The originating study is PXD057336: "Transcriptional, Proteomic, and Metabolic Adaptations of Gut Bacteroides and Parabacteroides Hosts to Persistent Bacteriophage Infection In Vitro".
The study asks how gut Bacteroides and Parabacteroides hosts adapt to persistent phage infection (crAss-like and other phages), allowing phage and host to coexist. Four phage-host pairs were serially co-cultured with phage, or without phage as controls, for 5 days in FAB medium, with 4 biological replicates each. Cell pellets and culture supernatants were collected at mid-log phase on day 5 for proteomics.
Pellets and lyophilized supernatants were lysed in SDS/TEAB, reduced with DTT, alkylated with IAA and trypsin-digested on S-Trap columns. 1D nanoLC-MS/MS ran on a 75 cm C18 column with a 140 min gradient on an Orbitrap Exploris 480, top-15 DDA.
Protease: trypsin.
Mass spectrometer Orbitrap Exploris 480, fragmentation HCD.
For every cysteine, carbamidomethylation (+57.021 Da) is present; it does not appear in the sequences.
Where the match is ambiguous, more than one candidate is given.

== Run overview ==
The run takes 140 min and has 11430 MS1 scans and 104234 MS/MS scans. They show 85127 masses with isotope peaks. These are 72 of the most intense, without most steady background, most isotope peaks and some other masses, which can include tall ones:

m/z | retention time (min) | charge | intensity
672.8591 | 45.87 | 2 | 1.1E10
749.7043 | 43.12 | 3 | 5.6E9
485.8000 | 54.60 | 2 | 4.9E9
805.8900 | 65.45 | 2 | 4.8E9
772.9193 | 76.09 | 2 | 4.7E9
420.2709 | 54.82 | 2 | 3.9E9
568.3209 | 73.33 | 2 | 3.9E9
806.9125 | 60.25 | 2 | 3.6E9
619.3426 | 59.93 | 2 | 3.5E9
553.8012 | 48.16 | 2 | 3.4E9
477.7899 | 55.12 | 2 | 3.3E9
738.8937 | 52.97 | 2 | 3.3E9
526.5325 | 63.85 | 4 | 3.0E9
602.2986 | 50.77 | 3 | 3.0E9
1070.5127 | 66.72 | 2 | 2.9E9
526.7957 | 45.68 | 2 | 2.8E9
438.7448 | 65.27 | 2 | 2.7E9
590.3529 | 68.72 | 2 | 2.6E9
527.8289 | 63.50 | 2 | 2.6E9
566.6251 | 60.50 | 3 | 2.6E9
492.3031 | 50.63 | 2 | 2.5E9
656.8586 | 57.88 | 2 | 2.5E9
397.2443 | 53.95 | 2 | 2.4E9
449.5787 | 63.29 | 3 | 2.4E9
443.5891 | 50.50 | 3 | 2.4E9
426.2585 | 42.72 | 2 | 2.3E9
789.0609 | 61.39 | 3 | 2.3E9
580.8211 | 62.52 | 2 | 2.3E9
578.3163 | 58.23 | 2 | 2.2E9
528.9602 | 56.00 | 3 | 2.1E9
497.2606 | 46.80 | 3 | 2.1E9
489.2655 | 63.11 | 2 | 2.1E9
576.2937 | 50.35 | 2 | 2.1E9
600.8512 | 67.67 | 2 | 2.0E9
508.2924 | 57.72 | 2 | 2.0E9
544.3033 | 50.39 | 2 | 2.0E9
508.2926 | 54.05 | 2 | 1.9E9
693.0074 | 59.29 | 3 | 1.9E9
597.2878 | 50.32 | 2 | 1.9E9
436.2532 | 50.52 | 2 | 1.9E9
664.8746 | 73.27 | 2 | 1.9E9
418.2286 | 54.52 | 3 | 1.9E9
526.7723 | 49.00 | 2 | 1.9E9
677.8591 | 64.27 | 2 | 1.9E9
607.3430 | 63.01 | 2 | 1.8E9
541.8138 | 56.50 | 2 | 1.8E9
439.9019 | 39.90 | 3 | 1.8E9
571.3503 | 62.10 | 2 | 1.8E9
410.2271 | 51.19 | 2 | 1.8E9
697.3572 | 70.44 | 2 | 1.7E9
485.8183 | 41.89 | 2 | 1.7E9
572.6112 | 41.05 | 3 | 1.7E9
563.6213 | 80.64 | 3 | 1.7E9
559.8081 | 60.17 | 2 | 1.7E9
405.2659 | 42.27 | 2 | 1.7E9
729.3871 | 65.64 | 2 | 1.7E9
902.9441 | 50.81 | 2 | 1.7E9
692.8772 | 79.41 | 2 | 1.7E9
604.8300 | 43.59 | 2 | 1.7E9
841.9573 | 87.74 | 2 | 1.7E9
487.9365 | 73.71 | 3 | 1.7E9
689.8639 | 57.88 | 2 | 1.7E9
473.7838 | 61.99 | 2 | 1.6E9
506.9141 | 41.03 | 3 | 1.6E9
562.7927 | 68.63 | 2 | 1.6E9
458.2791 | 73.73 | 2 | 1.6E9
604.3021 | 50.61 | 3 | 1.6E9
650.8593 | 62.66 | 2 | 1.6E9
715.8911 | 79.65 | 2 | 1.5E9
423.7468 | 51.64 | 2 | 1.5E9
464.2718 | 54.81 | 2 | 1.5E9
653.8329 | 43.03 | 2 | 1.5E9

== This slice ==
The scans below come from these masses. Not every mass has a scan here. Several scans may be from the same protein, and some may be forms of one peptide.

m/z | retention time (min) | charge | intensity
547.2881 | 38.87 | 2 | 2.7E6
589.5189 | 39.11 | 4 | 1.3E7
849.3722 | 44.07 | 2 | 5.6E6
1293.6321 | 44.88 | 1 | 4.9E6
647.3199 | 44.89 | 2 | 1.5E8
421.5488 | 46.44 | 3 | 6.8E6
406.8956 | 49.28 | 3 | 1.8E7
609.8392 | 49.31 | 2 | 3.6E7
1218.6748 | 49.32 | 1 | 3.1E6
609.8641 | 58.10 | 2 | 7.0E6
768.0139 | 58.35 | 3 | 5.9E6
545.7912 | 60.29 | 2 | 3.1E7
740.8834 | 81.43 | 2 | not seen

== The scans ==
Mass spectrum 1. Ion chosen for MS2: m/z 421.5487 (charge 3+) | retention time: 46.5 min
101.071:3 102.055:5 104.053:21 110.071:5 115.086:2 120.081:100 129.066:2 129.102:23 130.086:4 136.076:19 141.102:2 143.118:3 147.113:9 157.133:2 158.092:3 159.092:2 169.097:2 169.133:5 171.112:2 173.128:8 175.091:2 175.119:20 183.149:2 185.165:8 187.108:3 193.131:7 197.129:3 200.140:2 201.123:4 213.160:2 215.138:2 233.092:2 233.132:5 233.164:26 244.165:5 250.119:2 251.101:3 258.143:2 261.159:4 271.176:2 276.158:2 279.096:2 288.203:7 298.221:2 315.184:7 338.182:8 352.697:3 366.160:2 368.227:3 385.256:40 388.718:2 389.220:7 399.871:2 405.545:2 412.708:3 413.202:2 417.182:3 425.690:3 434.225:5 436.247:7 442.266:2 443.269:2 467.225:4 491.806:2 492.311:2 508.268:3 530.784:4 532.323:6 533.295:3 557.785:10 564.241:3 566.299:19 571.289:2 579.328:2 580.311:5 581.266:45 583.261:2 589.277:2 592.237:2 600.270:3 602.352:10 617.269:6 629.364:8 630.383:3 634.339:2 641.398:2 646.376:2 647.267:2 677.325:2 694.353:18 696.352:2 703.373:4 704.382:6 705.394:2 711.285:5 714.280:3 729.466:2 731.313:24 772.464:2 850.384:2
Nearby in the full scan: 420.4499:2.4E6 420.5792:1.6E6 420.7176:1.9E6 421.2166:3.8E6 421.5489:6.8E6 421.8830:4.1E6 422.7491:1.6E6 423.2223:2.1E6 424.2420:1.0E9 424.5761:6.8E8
Match: MAREENFPLR
Estimated probability: 0.99
Source protein: ATP-dependent Clp protease adapter protein ClpS (clpS, A0A3E4KYE7, Bacteroides intestinalis)
Peak annotations: 175.119 -> y1 +R, 288.203 -> y2 +L, 385.256 -> y3 +P, 193.131 -> y3 2+, 532.323 -> y4 +F, 530.784 -> y8 2+, 566.299 -> y9 2+ +A, 617.269 -> b5, 731.313 -> b6 +N, 366.160 -> b6 2+, 158.092 -> y1-NH3, 271.176 -> y2-NH3, 368.227 -> y3-NH3, 557.785 -> y9-NH3 2+, 714.280 -> b6-NH3, 175.091 -> a2, 589.277 -> a5, 102.055 -> imm E, 104.053 -> imm M, 120.081 -> imm F

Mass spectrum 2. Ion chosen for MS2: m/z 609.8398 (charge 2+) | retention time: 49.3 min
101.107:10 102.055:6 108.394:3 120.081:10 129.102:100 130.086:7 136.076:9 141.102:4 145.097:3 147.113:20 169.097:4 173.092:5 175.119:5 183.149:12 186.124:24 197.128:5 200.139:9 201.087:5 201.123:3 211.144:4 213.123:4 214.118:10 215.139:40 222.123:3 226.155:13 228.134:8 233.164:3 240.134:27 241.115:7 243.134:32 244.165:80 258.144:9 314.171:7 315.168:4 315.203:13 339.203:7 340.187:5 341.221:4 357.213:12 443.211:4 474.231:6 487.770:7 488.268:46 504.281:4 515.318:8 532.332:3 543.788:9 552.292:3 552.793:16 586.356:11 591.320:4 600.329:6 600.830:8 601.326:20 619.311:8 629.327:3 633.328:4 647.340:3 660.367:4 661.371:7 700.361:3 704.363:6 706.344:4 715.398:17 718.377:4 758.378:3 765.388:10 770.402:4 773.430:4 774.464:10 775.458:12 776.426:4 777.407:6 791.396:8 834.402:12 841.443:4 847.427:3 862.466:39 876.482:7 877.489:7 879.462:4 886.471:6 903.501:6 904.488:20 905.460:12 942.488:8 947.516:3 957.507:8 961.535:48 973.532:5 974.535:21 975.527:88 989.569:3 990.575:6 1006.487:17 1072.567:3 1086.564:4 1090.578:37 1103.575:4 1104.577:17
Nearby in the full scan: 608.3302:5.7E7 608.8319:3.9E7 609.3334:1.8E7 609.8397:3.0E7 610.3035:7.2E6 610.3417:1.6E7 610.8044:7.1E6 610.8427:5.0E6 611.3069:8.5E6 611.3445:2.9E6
Match: KEVFEASLAPK
Estimated probability: 0.99
Source protein: Glutaminase (glsA, A0A412XUB3, Bacteroides intestinalis)
Peak annotations: 147.113 -> y1 +K, 244.165 -> y2 +P, 315.203 -> y3 +A, 515.318 -> y5 +SL, 586.356 -> y6 +A, 715.398 -> y7 +E, 862.466 -> y8 +F, 961.535 -> y9 +V, 1090.578 -> y10 +E, 258.144 -> b2 +KE, 357.213 -> b3 +V, 504.281 -> b4 +F, 633.328 -> b5 +E, 704.363 -> b6 +A, 791.396 -> b7 +S, 904.488 -> b8 +L, 1072.567 -> b10 +AP, 129.102 -> y1-H2O, 130.086 -> y1-NH3, 226.155 -> y2-H2O, 240.134 -> b2-H2O, 241.115 -> b2-NH3, 339.203 -> b3-H2O, 340.187 -> b3-NH3, 886.471 -> b8-H2O, 957.507 -> b9-H2O, 101.107 -> a1, 876.482 -> a8, 600.830 -> parent-H2O 2+, 601.326 -> parent-NH3 2+, 141.102 -> int. AP-CO, 169.097 -> int. AP, 173.092 -> int. EA-CO, 201.087 -> int. EA, 201.123 -> int. SL, 102.055 -> imm E, 120.081 -> imm F, 877.489 -> a8 iso1
Looks chimeric with: NVTAGASPM[+15.9949]DIK, charge 2, m/z 610.30; its peaks: 214.118 -> b2, 315.168 -> b3, 619.311 -> y5, 706.344 -> y6, 834.402 -> y8, 1006.487 -> y10

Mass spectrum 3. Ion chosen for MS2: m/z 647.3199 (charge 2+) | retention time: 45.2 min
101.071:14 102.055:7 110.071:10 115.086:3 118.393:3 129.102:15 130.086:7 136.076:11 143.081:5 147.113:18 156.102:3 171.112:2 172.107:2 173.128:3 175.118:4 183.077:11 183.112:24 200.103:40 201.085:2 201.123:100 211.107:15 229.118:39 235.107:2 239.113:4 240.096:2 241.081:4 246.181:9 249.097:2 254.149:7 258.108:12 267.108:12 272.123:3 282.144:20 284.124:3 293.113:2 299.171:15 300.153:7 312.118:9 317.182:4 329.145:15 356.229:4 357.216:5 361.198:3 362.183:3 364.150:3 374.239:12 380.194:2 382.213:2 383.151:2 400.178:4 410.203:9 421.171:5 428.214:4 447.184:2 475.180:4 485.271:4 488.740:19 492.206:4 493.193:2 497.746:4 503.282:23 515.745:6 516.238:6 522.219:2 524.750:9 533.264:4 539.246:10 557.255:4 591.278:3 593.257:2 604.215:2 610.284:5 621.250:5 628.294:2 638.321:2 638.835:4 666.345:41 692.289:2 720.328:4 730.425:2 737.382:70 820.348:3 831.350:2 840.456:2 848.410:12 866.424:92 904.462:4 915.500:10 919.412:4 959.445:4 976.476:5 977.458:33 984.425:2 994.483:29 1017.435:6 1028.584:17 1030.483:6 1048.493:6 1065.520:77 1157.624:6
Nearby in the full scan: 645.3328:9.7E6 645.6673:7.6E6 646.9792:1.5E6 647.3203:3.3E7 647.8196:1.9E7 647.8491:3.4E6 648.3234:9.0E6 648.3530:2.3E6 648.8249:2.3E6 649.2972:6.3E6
Match: EVAQEAYEQVK
Estimated probability: 0.99
Source protein: Glutaminase (glsA, A0A412XUB3, Bacteroides intestinalis)
Peak annotations: 147.113 -> y1 +K, 246.181 -> y2 +V, 374.239 -> y3 +Q, 503.282 -> y4 +E, 666.345 -> y5 +Y, 737.382 -> y6 +A, 866.424 -> y7 +E, 994.483 -> y8 +Q, 497.746 -> y8 2+, 1065.520 -> y9 +A, 533.264 -> y9 2+, 229.118 -> b2 +EV, 300.153 -> b3 +A, 428.214 -> b4 +Q, 557.255 -> b5 +E, 628.294 -> b6 +A, 129.102 -> y1-H2O, 130.086 -> y1-NH3, 356.229 -> y3-H2O, 357.216 -> y3-NH3, 485.271 -> y4-H2O, 848.410 -> y7-H2O, 976.476 -> y8-H2O, 977.458 -> y8-NH3, 488.740 -> y8-H2O 2+, 1048.493 -> y9-NH3, 524.750 -> y9-NH3 2+, 211.107 -> b2-H2O, 282.144 -> b3-H2O, 410.203 -> b4-H2O, 539.246 -> b5-H2O, 610.284 -> b6-H2O, 102.055 -> a1, 201.123 -> a2, 171.112 -> int. VA, 172.107 -> int. AQ-CO, 183.077 -> int. EA-H2O, 200.103 -> int. AQ, 201.085 -> int. EA, 235.107 -> int. AY, 240.096 -> int. QE-H2O, 258.108 -> int. QE, 293.113 -> int. YE, 299.171 -> int. VAQ, 329.145 -> int. AQE, 364.150 -> int. EAY, 421.171 -> int. YEQ, 492.206 -> int. QEAY, 493.193 -> int. EAYE, 101.071 -> imm Q, 136.076 -> imm Y
Looks chimeric with: HEIGQSAVNALR, charge 2, m/z 647.85; its peaks: 175.118 -> y1, 267.108 -> b2, 380.194 -> b3, 730.425 -> y7, 915.500 -> y9, 1028.584 -> y10, 1157.624 -> y11

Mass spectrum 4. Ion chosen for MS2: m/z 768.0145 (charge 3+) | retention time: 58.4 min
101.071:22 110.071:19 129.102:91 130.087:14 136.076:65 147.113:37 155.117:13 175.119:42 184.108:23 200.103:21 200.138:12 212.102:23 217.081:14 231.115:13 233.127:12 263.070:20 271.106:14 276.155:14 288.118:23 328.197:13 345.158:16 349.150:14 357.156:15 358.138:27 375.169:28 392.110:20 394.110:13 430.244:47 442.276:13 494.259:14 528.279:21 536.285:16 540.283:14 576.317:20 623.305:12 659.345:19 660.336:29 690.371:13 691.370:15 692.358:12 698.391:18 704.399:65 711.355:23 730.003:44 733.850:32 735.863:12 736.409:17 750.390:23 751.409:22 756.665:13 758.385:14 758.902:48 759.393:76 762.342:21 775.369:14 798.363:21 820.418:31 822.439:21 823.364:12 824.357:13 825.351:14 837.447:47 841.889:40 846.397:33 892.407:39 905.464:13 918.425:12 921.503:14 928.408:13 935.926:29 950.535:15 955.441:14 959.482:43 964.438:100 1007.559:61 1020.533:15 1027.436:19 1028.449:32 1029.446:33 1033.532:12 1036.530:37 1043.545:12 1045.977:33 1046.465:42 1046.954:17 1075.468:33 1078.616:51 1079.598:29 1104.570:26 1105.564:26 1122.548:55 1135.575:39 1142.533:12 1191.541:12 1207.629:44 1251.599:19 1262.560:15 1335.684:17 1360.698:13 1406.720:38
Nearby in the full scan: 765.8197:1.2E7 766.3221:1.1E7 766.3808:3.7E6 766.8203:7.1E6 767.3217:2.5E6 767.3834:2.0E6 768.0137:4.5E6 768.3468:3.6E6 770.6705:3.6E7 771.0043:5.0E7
Match: NPYGSTSEGNCVDVAKEAFEK
Estimated probability: 0.99
Source protein: Alpha-N-acetylglucosaminidase (NAGLU) tim-barrel domain protein (BILFYP9_01690, A0A6N2TTP0, Bacteroides intestinalis)
Peak annotations: 147.113 -> y1 +K, 276.155 -> y2 +E, 494.259 -> y4 +AF, 623.305 -> y5 +E, 751.409 -> y6 +K, 822.439 -> y7 +A, 921.503 -> y8 +V, 1036.530 -> y9 +D, 733.850 -> y13 2+, 798.363 -> y14 2+ +E, 841.889 -> y15 2+ +S, 892.407 -> y16 2+ +T, 935.926 -> y17 2+ +S, 964.438 -> y18 2+ +G, 1045.977 -> y19 2+ +Y, 730.003 -> y20 3+ +P, 212.102 -> b2 +NP, 375.169 -> b3 +Y, 129.102 -> y1-H2O, 130.087 -> y1-NH3, 955.441 -> y18-H2O 2+, 357.156 -> b3-H2O, 358.138 -> b3-NH3, 184.108 -> a2, 762.342 -> parent-NH3 3+, 136.076 -> imm Y
Looks chimeric with: KAQEAGITTVVFDR, charge 2, m/z 767.91; its peaks: 175.119 -> y1, 200.138 -> b2, 328.197 -> b3, 528.279 -> b5, 536.285 -> y4, 837.447 -> y7, 950.535 -> y8, 1207.629 -> y11, 1335.684 -> y12, 1406.720 -> y13

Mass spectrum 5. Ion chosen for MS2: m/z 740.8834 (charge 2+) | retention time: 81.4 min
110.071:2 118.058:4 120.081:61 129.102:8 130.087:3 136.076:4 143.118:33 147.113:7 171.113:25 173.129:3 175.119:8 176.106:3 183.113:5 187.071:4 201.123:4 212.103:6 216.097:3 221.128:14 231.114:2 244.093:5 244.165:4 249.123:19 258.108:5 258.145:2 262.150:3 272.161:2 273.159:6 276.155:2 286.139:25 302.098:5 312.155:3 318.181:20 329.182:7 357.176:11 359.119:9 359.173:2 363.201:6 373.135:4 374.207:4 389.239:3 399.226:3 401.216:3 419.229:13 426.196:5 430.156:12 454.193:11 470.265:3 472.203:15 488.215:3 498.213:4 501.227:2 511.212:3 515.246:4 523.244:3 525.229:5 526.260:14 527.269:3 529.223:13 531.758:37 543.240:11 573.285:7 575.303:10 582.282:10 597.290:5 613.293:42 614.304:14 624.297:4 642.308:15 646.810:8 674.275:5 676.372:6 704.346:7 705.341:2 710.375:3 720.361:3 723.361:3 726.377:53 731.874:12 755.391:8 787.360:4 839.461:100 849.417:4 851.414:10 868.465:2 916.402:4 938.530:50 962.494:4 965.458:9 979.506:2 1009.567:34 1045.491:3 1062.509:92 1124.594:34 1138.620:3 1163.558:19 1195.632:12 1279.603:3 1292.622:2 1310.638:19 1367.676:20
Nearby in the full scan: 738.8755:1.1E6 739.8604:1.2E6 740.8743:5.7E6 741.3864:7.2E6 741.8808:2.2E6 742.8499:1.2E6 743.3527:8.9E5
Match: IGDADAVLLSYTSR
Estimated probability: 0.99
Source protein: 2-hydroxyacid dehydrogenase (BILFYP9_01137, A0A6N2SJ89, Bacteroides intestinalis)
Peak annotations: 175.119 -> y1 +R, 262.150 -> y2 +S, 363.201 -> y3 +T, 526.260 -> y4 +Y, 613.293 -> y5 +S, 726.377 -> y6 +L, 839.461 -> y7 +L, 938.530 -> y8 +V, 1009.567 -> y9 +A, 1124.594 -> y10 +D, 1195.632 -> y11 +A, 1367.676 -> y13 +GD, 171.113 -> b2 +IG, 286.139 -> b3 +D, 357.176 -> b4 +A, 472.203 -> b5 +D, 543.240 -> b6 +A, 642.308 -> b7 +V, 755.391 -> b8 +L, 454.193 -> b5-H2O, 525.229 -> b6-H2O, 624.297 -> b7-H2O, 143.118 -> a2, 258.145 -> a3, 329.182 -> a4, 515.246 -> a6, 731.874 -> parent-H2O 2+, 173.129 -> int. LS-CO, 183.113 -> int. LS-H2O, 187.071 -> int. DA, 201.123 -> int. LS, 244.093 -> int. GDA, 258.108 -> int. ADA, 302.098 -> int. DAD, 359.119 -> int. GDAD, 373.135 -> int. DADA, 399.226 -> int. DAVL, 136.076 -> imm Y

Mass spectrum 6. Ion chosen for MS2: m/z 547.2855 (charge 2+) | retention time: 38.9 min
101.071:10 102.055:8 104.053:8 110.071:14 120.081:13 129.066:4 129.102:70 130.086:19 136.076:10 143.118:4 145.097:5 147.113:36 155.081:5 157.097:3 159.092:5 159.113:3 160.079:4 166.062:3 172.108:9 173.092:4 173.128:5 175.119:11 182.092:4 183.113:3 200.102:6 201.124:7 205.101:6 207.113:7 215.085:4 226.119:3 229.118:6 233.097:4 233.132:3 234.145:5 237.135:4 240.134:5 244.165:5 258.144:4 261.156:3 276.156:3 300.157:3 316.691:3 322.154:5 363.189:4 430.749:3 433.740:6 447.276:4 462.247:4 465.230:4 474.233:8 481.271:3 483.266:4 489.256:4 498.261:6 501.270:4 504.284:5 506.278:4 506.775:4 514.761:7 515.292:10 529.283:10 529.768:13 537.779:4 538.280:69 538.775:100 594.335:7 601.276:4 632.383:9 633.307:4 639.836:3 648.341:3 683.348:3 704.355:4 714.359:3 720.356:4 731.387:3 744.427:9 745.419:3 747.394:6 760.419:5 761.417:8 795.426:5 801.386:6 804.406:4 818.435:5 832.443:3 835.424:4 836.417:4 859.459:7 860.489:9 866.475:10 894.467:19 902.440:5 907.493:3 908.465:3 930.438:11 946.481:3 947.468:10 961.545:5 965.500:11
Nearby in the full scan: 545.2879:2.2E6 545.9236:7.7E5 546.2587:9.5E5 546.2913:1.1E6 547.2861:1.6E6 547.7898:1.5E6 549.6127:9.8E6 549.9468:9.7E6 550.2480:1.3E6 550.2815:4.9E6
Match: QAFDRLSEK
Estimated probability: 0.99
Source protein: 2-hydroxyacid dehydrogenase (BILFYP9_01137, A0A6N2SJ89, Bacteroides intestinalis)
Peak annotations: 147.113 -> y1 +K, 276.156 -> y2 +E, 363.189 -> y3 +S, 632.383 -> y5 +RL, 316.691 -> y5 2+, 747.394 -> y6 +D, 894.467 -> y7 +F, 965.500 -> y8 +A, 483.266 -> y8 2+, 200.102 -> b2 +QA, 731.387 -> b6, 947.468 -> b8 +SE, 474.233 -> b8 2+, 129.102 -> y1-H2O, 130.086 -> y1-NH3, 258.144 -> y2-H2O, 182.092 -> b2-H2O, 601.276 -> b5-NH3, 714.359 -> b6-NH3, 801.386 -> b7-NH3, 930.438 -> b8-NH3, 465.230 -> b8-H2O 2+, 101.071 -> a1, 172.108 -> a2, 538.280 -> parent-H2O 2+, 538.775 -> parent-NH3 2+, 173.128 -> int. LS-CO, 183.113 -> int. LS-H2O, 201.124 -> int. LS, 102.055 -> imm E, 120.081 -> imm F

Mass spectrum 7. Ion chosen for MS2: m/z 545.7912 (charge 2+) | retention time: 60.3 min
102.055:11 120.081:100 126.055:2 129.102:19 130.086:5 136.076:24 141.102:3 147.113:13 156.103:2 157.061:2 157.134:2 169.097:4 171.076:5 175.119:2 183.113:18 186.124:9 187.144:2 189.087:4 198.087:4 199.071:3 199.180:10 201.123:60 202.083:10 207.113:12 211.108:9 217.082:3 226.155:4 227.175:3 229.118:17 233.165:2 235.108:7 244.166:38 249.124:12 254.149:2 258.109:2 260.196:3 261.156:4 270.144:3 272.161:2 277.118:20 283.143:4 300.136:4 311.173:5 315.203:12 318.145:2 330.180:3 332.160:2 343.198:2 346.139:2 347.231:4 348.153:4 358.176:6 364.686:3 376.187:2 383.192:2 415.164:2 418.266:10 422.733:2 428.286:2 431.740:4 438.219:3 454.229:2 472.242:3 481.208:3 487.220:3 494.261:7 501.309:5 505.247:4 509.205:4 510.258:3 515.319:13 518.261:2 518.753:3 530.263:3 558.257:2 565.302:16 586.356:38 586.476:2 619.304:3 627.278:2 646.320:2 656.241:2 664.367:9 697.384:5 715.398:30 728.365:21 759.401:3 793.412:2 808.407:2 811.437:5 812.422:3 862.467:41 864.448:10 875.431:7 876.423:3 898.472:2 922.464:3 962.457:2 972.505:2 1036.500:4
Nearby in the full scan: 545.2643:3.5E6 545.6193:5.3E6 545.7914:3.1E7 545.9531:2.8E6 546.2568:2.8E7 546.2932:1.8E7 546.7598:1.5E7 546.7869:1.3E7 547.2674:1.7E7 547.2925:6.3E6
Against scan 2, this peptide measures about 128.10 Da lighter. The peaks in common include scan 2's y1, y2, y3, y5, y6, y7 and y8. Shifted by that mass: that scan's b3 to 229.118 (b2 here), b4 to 376.187 (b3 here).
Match: EVFEASLAPK
Estimated probability: 0.99
Source protein: Glutaminase (glsA, A0A412XUB3, Bacteroides intestinalis)
Peak annotations: 147.113 -> y1 +K, 244.166 -> y2 +P, 315.203 -> y3 +A, 428.286 -> y4 +L, 515.319 -> y5 +S, 586.356 -> y6 +A, 715.398 -> y7 +E, 862.467 -> y8 +F, 431.740 -> y8 2+, 229.118 -> b2 +EV, 376.187 -> b3 +F, 129.102 -> y1-H2O, 130.086 -> y1-NH3, 226.155 -> y2-H2O, 697.384 -> y7-H2O, 422.733 -> y8-H2O 2+, 211.108 -> b2-H2O, 358.176 -> b3-H2O, 487.220 -> b4-H2O, 558.257 -> b5-H2O, 102.055 -> a1, 201.123 -> a2, 141.102 -> int. AP-CO, 169.097 -> int. AP, 249.124 -> int. FE-CO, 254.149 -> int. ASL-H2O, 272.161 -> int. ASL, 277.118 -> int. FE, 343.198 -> int. ASLA, 348.153 -> int. FEA, 120.081 -> imm F
Looks chimeric with: ESFYM[+15.9949]ASLK, charge 2, m/z 546.26; its peaks: 217.082 -> b2, 260.196 -> y2, 347.231 -> y3, 418.266 -> y4, 565.302 -> y5, 728.365 -> y6, 875.431 -> y7

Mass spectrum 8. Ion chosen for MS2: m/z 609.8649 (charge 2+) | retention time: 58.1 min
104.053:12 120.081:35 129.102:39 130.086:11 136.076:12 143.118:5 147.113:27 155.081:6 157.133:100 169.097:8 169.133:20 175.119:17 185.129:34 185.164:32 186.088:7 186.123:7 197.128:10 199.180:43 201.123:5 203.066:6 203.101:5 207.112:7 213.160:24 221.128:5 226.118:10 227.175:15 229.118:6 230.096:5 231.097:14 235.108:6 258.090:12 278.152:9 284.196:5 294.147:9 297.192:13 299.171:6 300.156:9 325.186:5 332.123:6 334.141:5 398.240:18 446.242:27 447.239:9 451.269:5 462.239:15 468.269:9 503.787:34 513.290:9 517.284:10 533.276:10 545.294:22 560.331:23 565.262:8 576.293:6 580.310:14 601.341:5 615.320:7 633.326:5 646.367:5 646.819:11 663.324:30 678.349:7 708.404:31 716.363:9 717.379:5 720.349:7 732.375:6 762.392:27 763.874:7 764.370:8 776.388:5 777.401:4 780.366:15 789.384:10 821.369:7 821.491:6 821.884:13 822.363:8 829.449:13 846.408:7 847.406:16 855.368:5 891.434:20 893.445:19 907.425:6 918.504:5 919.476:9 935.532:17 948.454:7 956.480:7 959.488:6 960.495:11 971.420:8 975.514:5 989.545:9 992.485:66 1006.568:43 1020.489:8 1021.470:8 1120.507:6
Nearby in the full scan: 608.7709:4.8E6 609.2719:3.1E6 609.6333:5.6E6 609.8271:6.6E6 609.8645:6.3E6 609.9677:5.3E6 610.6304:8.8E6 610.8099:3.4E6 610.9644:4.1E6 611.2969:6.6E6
Match: VLANIKEYIR
Estimated probability: 0.99
Source protein: 2-hydroxyacid dehydrogenase (BILFYP9_01137, A0A6N2SJ89, Bacteroides intestinalis)
Peak annotations: 175.119 -> y1 +R, 451.269 -> y3 +YI, 580.310 -> y4 +E, 708.404 -> y5 +K, 821.491 -> y6 +I, 935.532 -> y7 +N, 468.269 -> y7 2+, 1006.568 -> y8 +A, 503.787 -> y8 2+, 560.331 -> y9 2+ +L, 213.160 -> b2 +VL, 284.196 -> b3 +A, 398.240 -> b4 +N, 918.504 -> y7-NH3, 989.545 -> y8-NH3, 185.164 -> a2, 299.171 -> int. LAN, 136.076 -> imm Y
Looks chimeric with: ALDSFSGKDQMIAPAM[+15.9949]K, charge 3, m/z 609.29; its peaks: 147.113 -> y1, 185.129 -> b2, 294.147 -> y2, 300.156 -> b3, 462.239 -> y4, 533.276 -> y5, 777.401 -> y7, 1020.489 -> y9

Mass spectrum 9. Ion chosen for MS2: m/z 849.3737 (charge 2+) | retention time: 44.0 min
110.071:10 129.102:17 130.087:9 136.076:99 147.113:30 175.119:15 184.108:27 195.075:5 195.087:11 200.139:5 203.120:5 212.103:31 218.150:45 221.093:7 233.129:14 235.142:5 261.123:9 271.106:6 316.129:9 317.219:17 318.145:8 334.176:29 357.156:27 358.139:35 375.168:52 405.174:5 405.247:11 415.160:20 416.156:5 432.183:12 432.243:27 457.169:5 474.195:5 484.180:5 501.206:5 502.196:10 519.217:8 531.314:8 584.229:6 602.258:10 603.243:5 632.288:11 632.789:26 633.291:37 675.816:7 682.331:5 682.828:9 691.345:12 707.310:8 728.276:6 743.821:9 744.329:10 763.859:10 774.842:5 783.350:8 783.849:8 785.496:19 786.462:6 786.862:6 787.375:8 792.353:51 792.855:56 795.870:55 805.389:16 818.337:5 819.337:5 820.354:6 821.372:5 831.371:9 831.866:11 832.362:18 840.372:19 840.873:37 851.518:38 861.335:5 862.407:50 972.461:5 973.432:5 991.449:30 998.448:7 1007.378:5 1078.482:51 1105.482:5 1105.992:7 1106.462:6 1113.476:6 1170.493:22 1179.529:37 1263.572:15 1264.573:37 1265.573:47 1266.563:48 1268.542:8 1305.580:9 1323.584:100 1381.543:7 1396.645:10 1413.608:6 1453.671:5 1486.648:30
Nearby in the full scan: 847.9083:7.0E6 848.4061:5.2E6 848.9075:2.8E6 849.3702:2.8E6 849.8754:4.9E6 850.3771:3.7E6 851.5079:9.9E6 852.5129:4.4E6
Compared with scan 4, the neutral mass is about 604.29 Da lighter. Shared peaks include scan 4's b2, b3 and y1. Shifted by that mass, divided by the ion's charge: scan 4's y7 to 218.150 (y2 here), y8 to 317.219 (y3 here), y9 to 432.243 (y4 here), y19 2+ to 743.821 (y14 2+ here).
Match: NPYGSTSEGNCVDVAK
Estimated probability: 0.99
Source protein: Alpha-N-acetylglucosaminidase (NAGLU) tim-barrel domain protein (BILFYP9_01690, A0A6N2TTP0, Bacteroides intestinalis)
Peak annotations: 147.113 -> y1 +K, 218.150 -> y2 +A, 317.219 -> y3 +V, 432.243 -> y4 +D, 531.314 -> y5 +V, 691.345 -> y6 +C, 805.389 -> y7 +N, 862.407 -> y8 +G, 991.449 -> y9 +E, 1078.482 -> y10 +S, 1179.529 -> y11 +T, 1266.563 -> y12 +S, 1323.584 -> y13 +G, 1486.648 -> y14 +Y, 743.821 -> y14 2+, 792.353 -> y15 2+ +P, 212.103 -> b2 +NP, 375.168 -> b3 +Y, 432.183 -> b4 +G, 519.217 -> b5 +S, 1381.543 -> b13, 129.102 -> y1-H2O, 130.087 -> y1-NH3, 200.139 -> y2-H2O, 787.375 -> y7-H2O, 973.432 -> y9-H2O, 1305.580 -> y13-H2O, 783.350 -> y15-H2O 2+, 195.075 -> b2-NH3, 357.156 -> b3-H2O, 358.139 -> b3-NH3, 415.160 -> b4-NH3, 501.206 -> b5-H2O, 502.196 -> b5-NH3, 602.258 -> b6-H2O, 603.243 -> b6-NH3, 818.337 -> b8-H2O, 184.108 -> a2, 840.372 -> parent-H2O 2+, 221.093 -> int. YG, 233.129 -> int. PY-CO, 261.123 -> int. PY, 318.145 -> int. PYG, 405.174 -> int. PYGS, 136.076 -> imm Y, 744.329 -> y14 2+ iso1, 783.849 -> y15-H2O 2+ iso1, 792.855 -> y15 2+ iso1, 819.337 -> b8-H2O iso1, 840.873 -> parent-H2O 2+ iso1

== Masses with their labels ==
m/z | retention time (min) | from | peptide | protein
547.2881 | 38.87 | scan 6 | QAFDRLSEK | 2-hydroxyacid dehydrogenase (A0A6N2SJ89)
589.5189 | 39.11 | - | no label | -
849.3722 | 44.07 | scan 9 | NPYGSTSEGNCVDVAK | Alpha-N-acetylglucosaminidase (NAGLU) tim-barrel domain protein (A0A6N2TTP0)
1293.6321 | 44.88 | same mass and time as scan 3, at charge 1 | EVAQEAYEQVK | glsA
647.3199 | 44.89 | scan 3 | EVAQEAYEQVK | glsA
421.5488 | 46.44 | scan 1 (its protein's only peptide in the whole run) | MAREENFPLR | clpS (rests on one peptide)
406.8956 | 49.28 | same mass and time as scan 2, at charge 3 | KEVFEASLAPK | glsA
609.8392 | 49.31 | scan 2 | KEVFEASLAPK | glsA
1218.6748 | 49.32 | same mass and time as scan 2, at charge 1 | KEVFEASLAPK | glsA
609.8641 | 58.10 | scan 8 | VLANIKEYIR | 2-hydroxyacid dehydrogenase (A0A6N2SJ89)
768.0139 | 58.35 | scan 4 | NPYGSTSEGNCVDVAKEAFEK | Alpha-N-acetylglucosaminidase (NAGLU) tim-barrel domain protein (A0A6N2TTP0)
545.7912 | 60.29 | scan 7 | EVFEASLAPK | glsA
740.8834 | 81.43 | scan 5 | IGDADAVLLSYTSR | 2-hydroxyacid dehydrogenase (A0A6N2SJ89)

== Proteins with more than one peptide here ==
- Scans 2, 3 and 7: 3 peptides of Glutaminase (glsA, A0A412XUB3, Bacteroides intestinalis). These scans cover residues 12-22 and 227-237 of its 321 residues.
- Scans 4 and 9: 2 peptides of Alpha-N-acetylglucosaminidase (NAGLU) tim-barrel domain protein (BILFYP9_01690, A0A6N2TTP0, Bacteroides intestinalis). These scans cover residues 695-715 of its 720 residues.
- Scans 5, 6 and 8: 3 peptides of 2-hydroxyacid dehydrogenase (BILFYP9_01137, A0A6N2SJ89, Bacteroides intestinalis). These scans cover residues 45-58 and 276-294 of its 294 residues.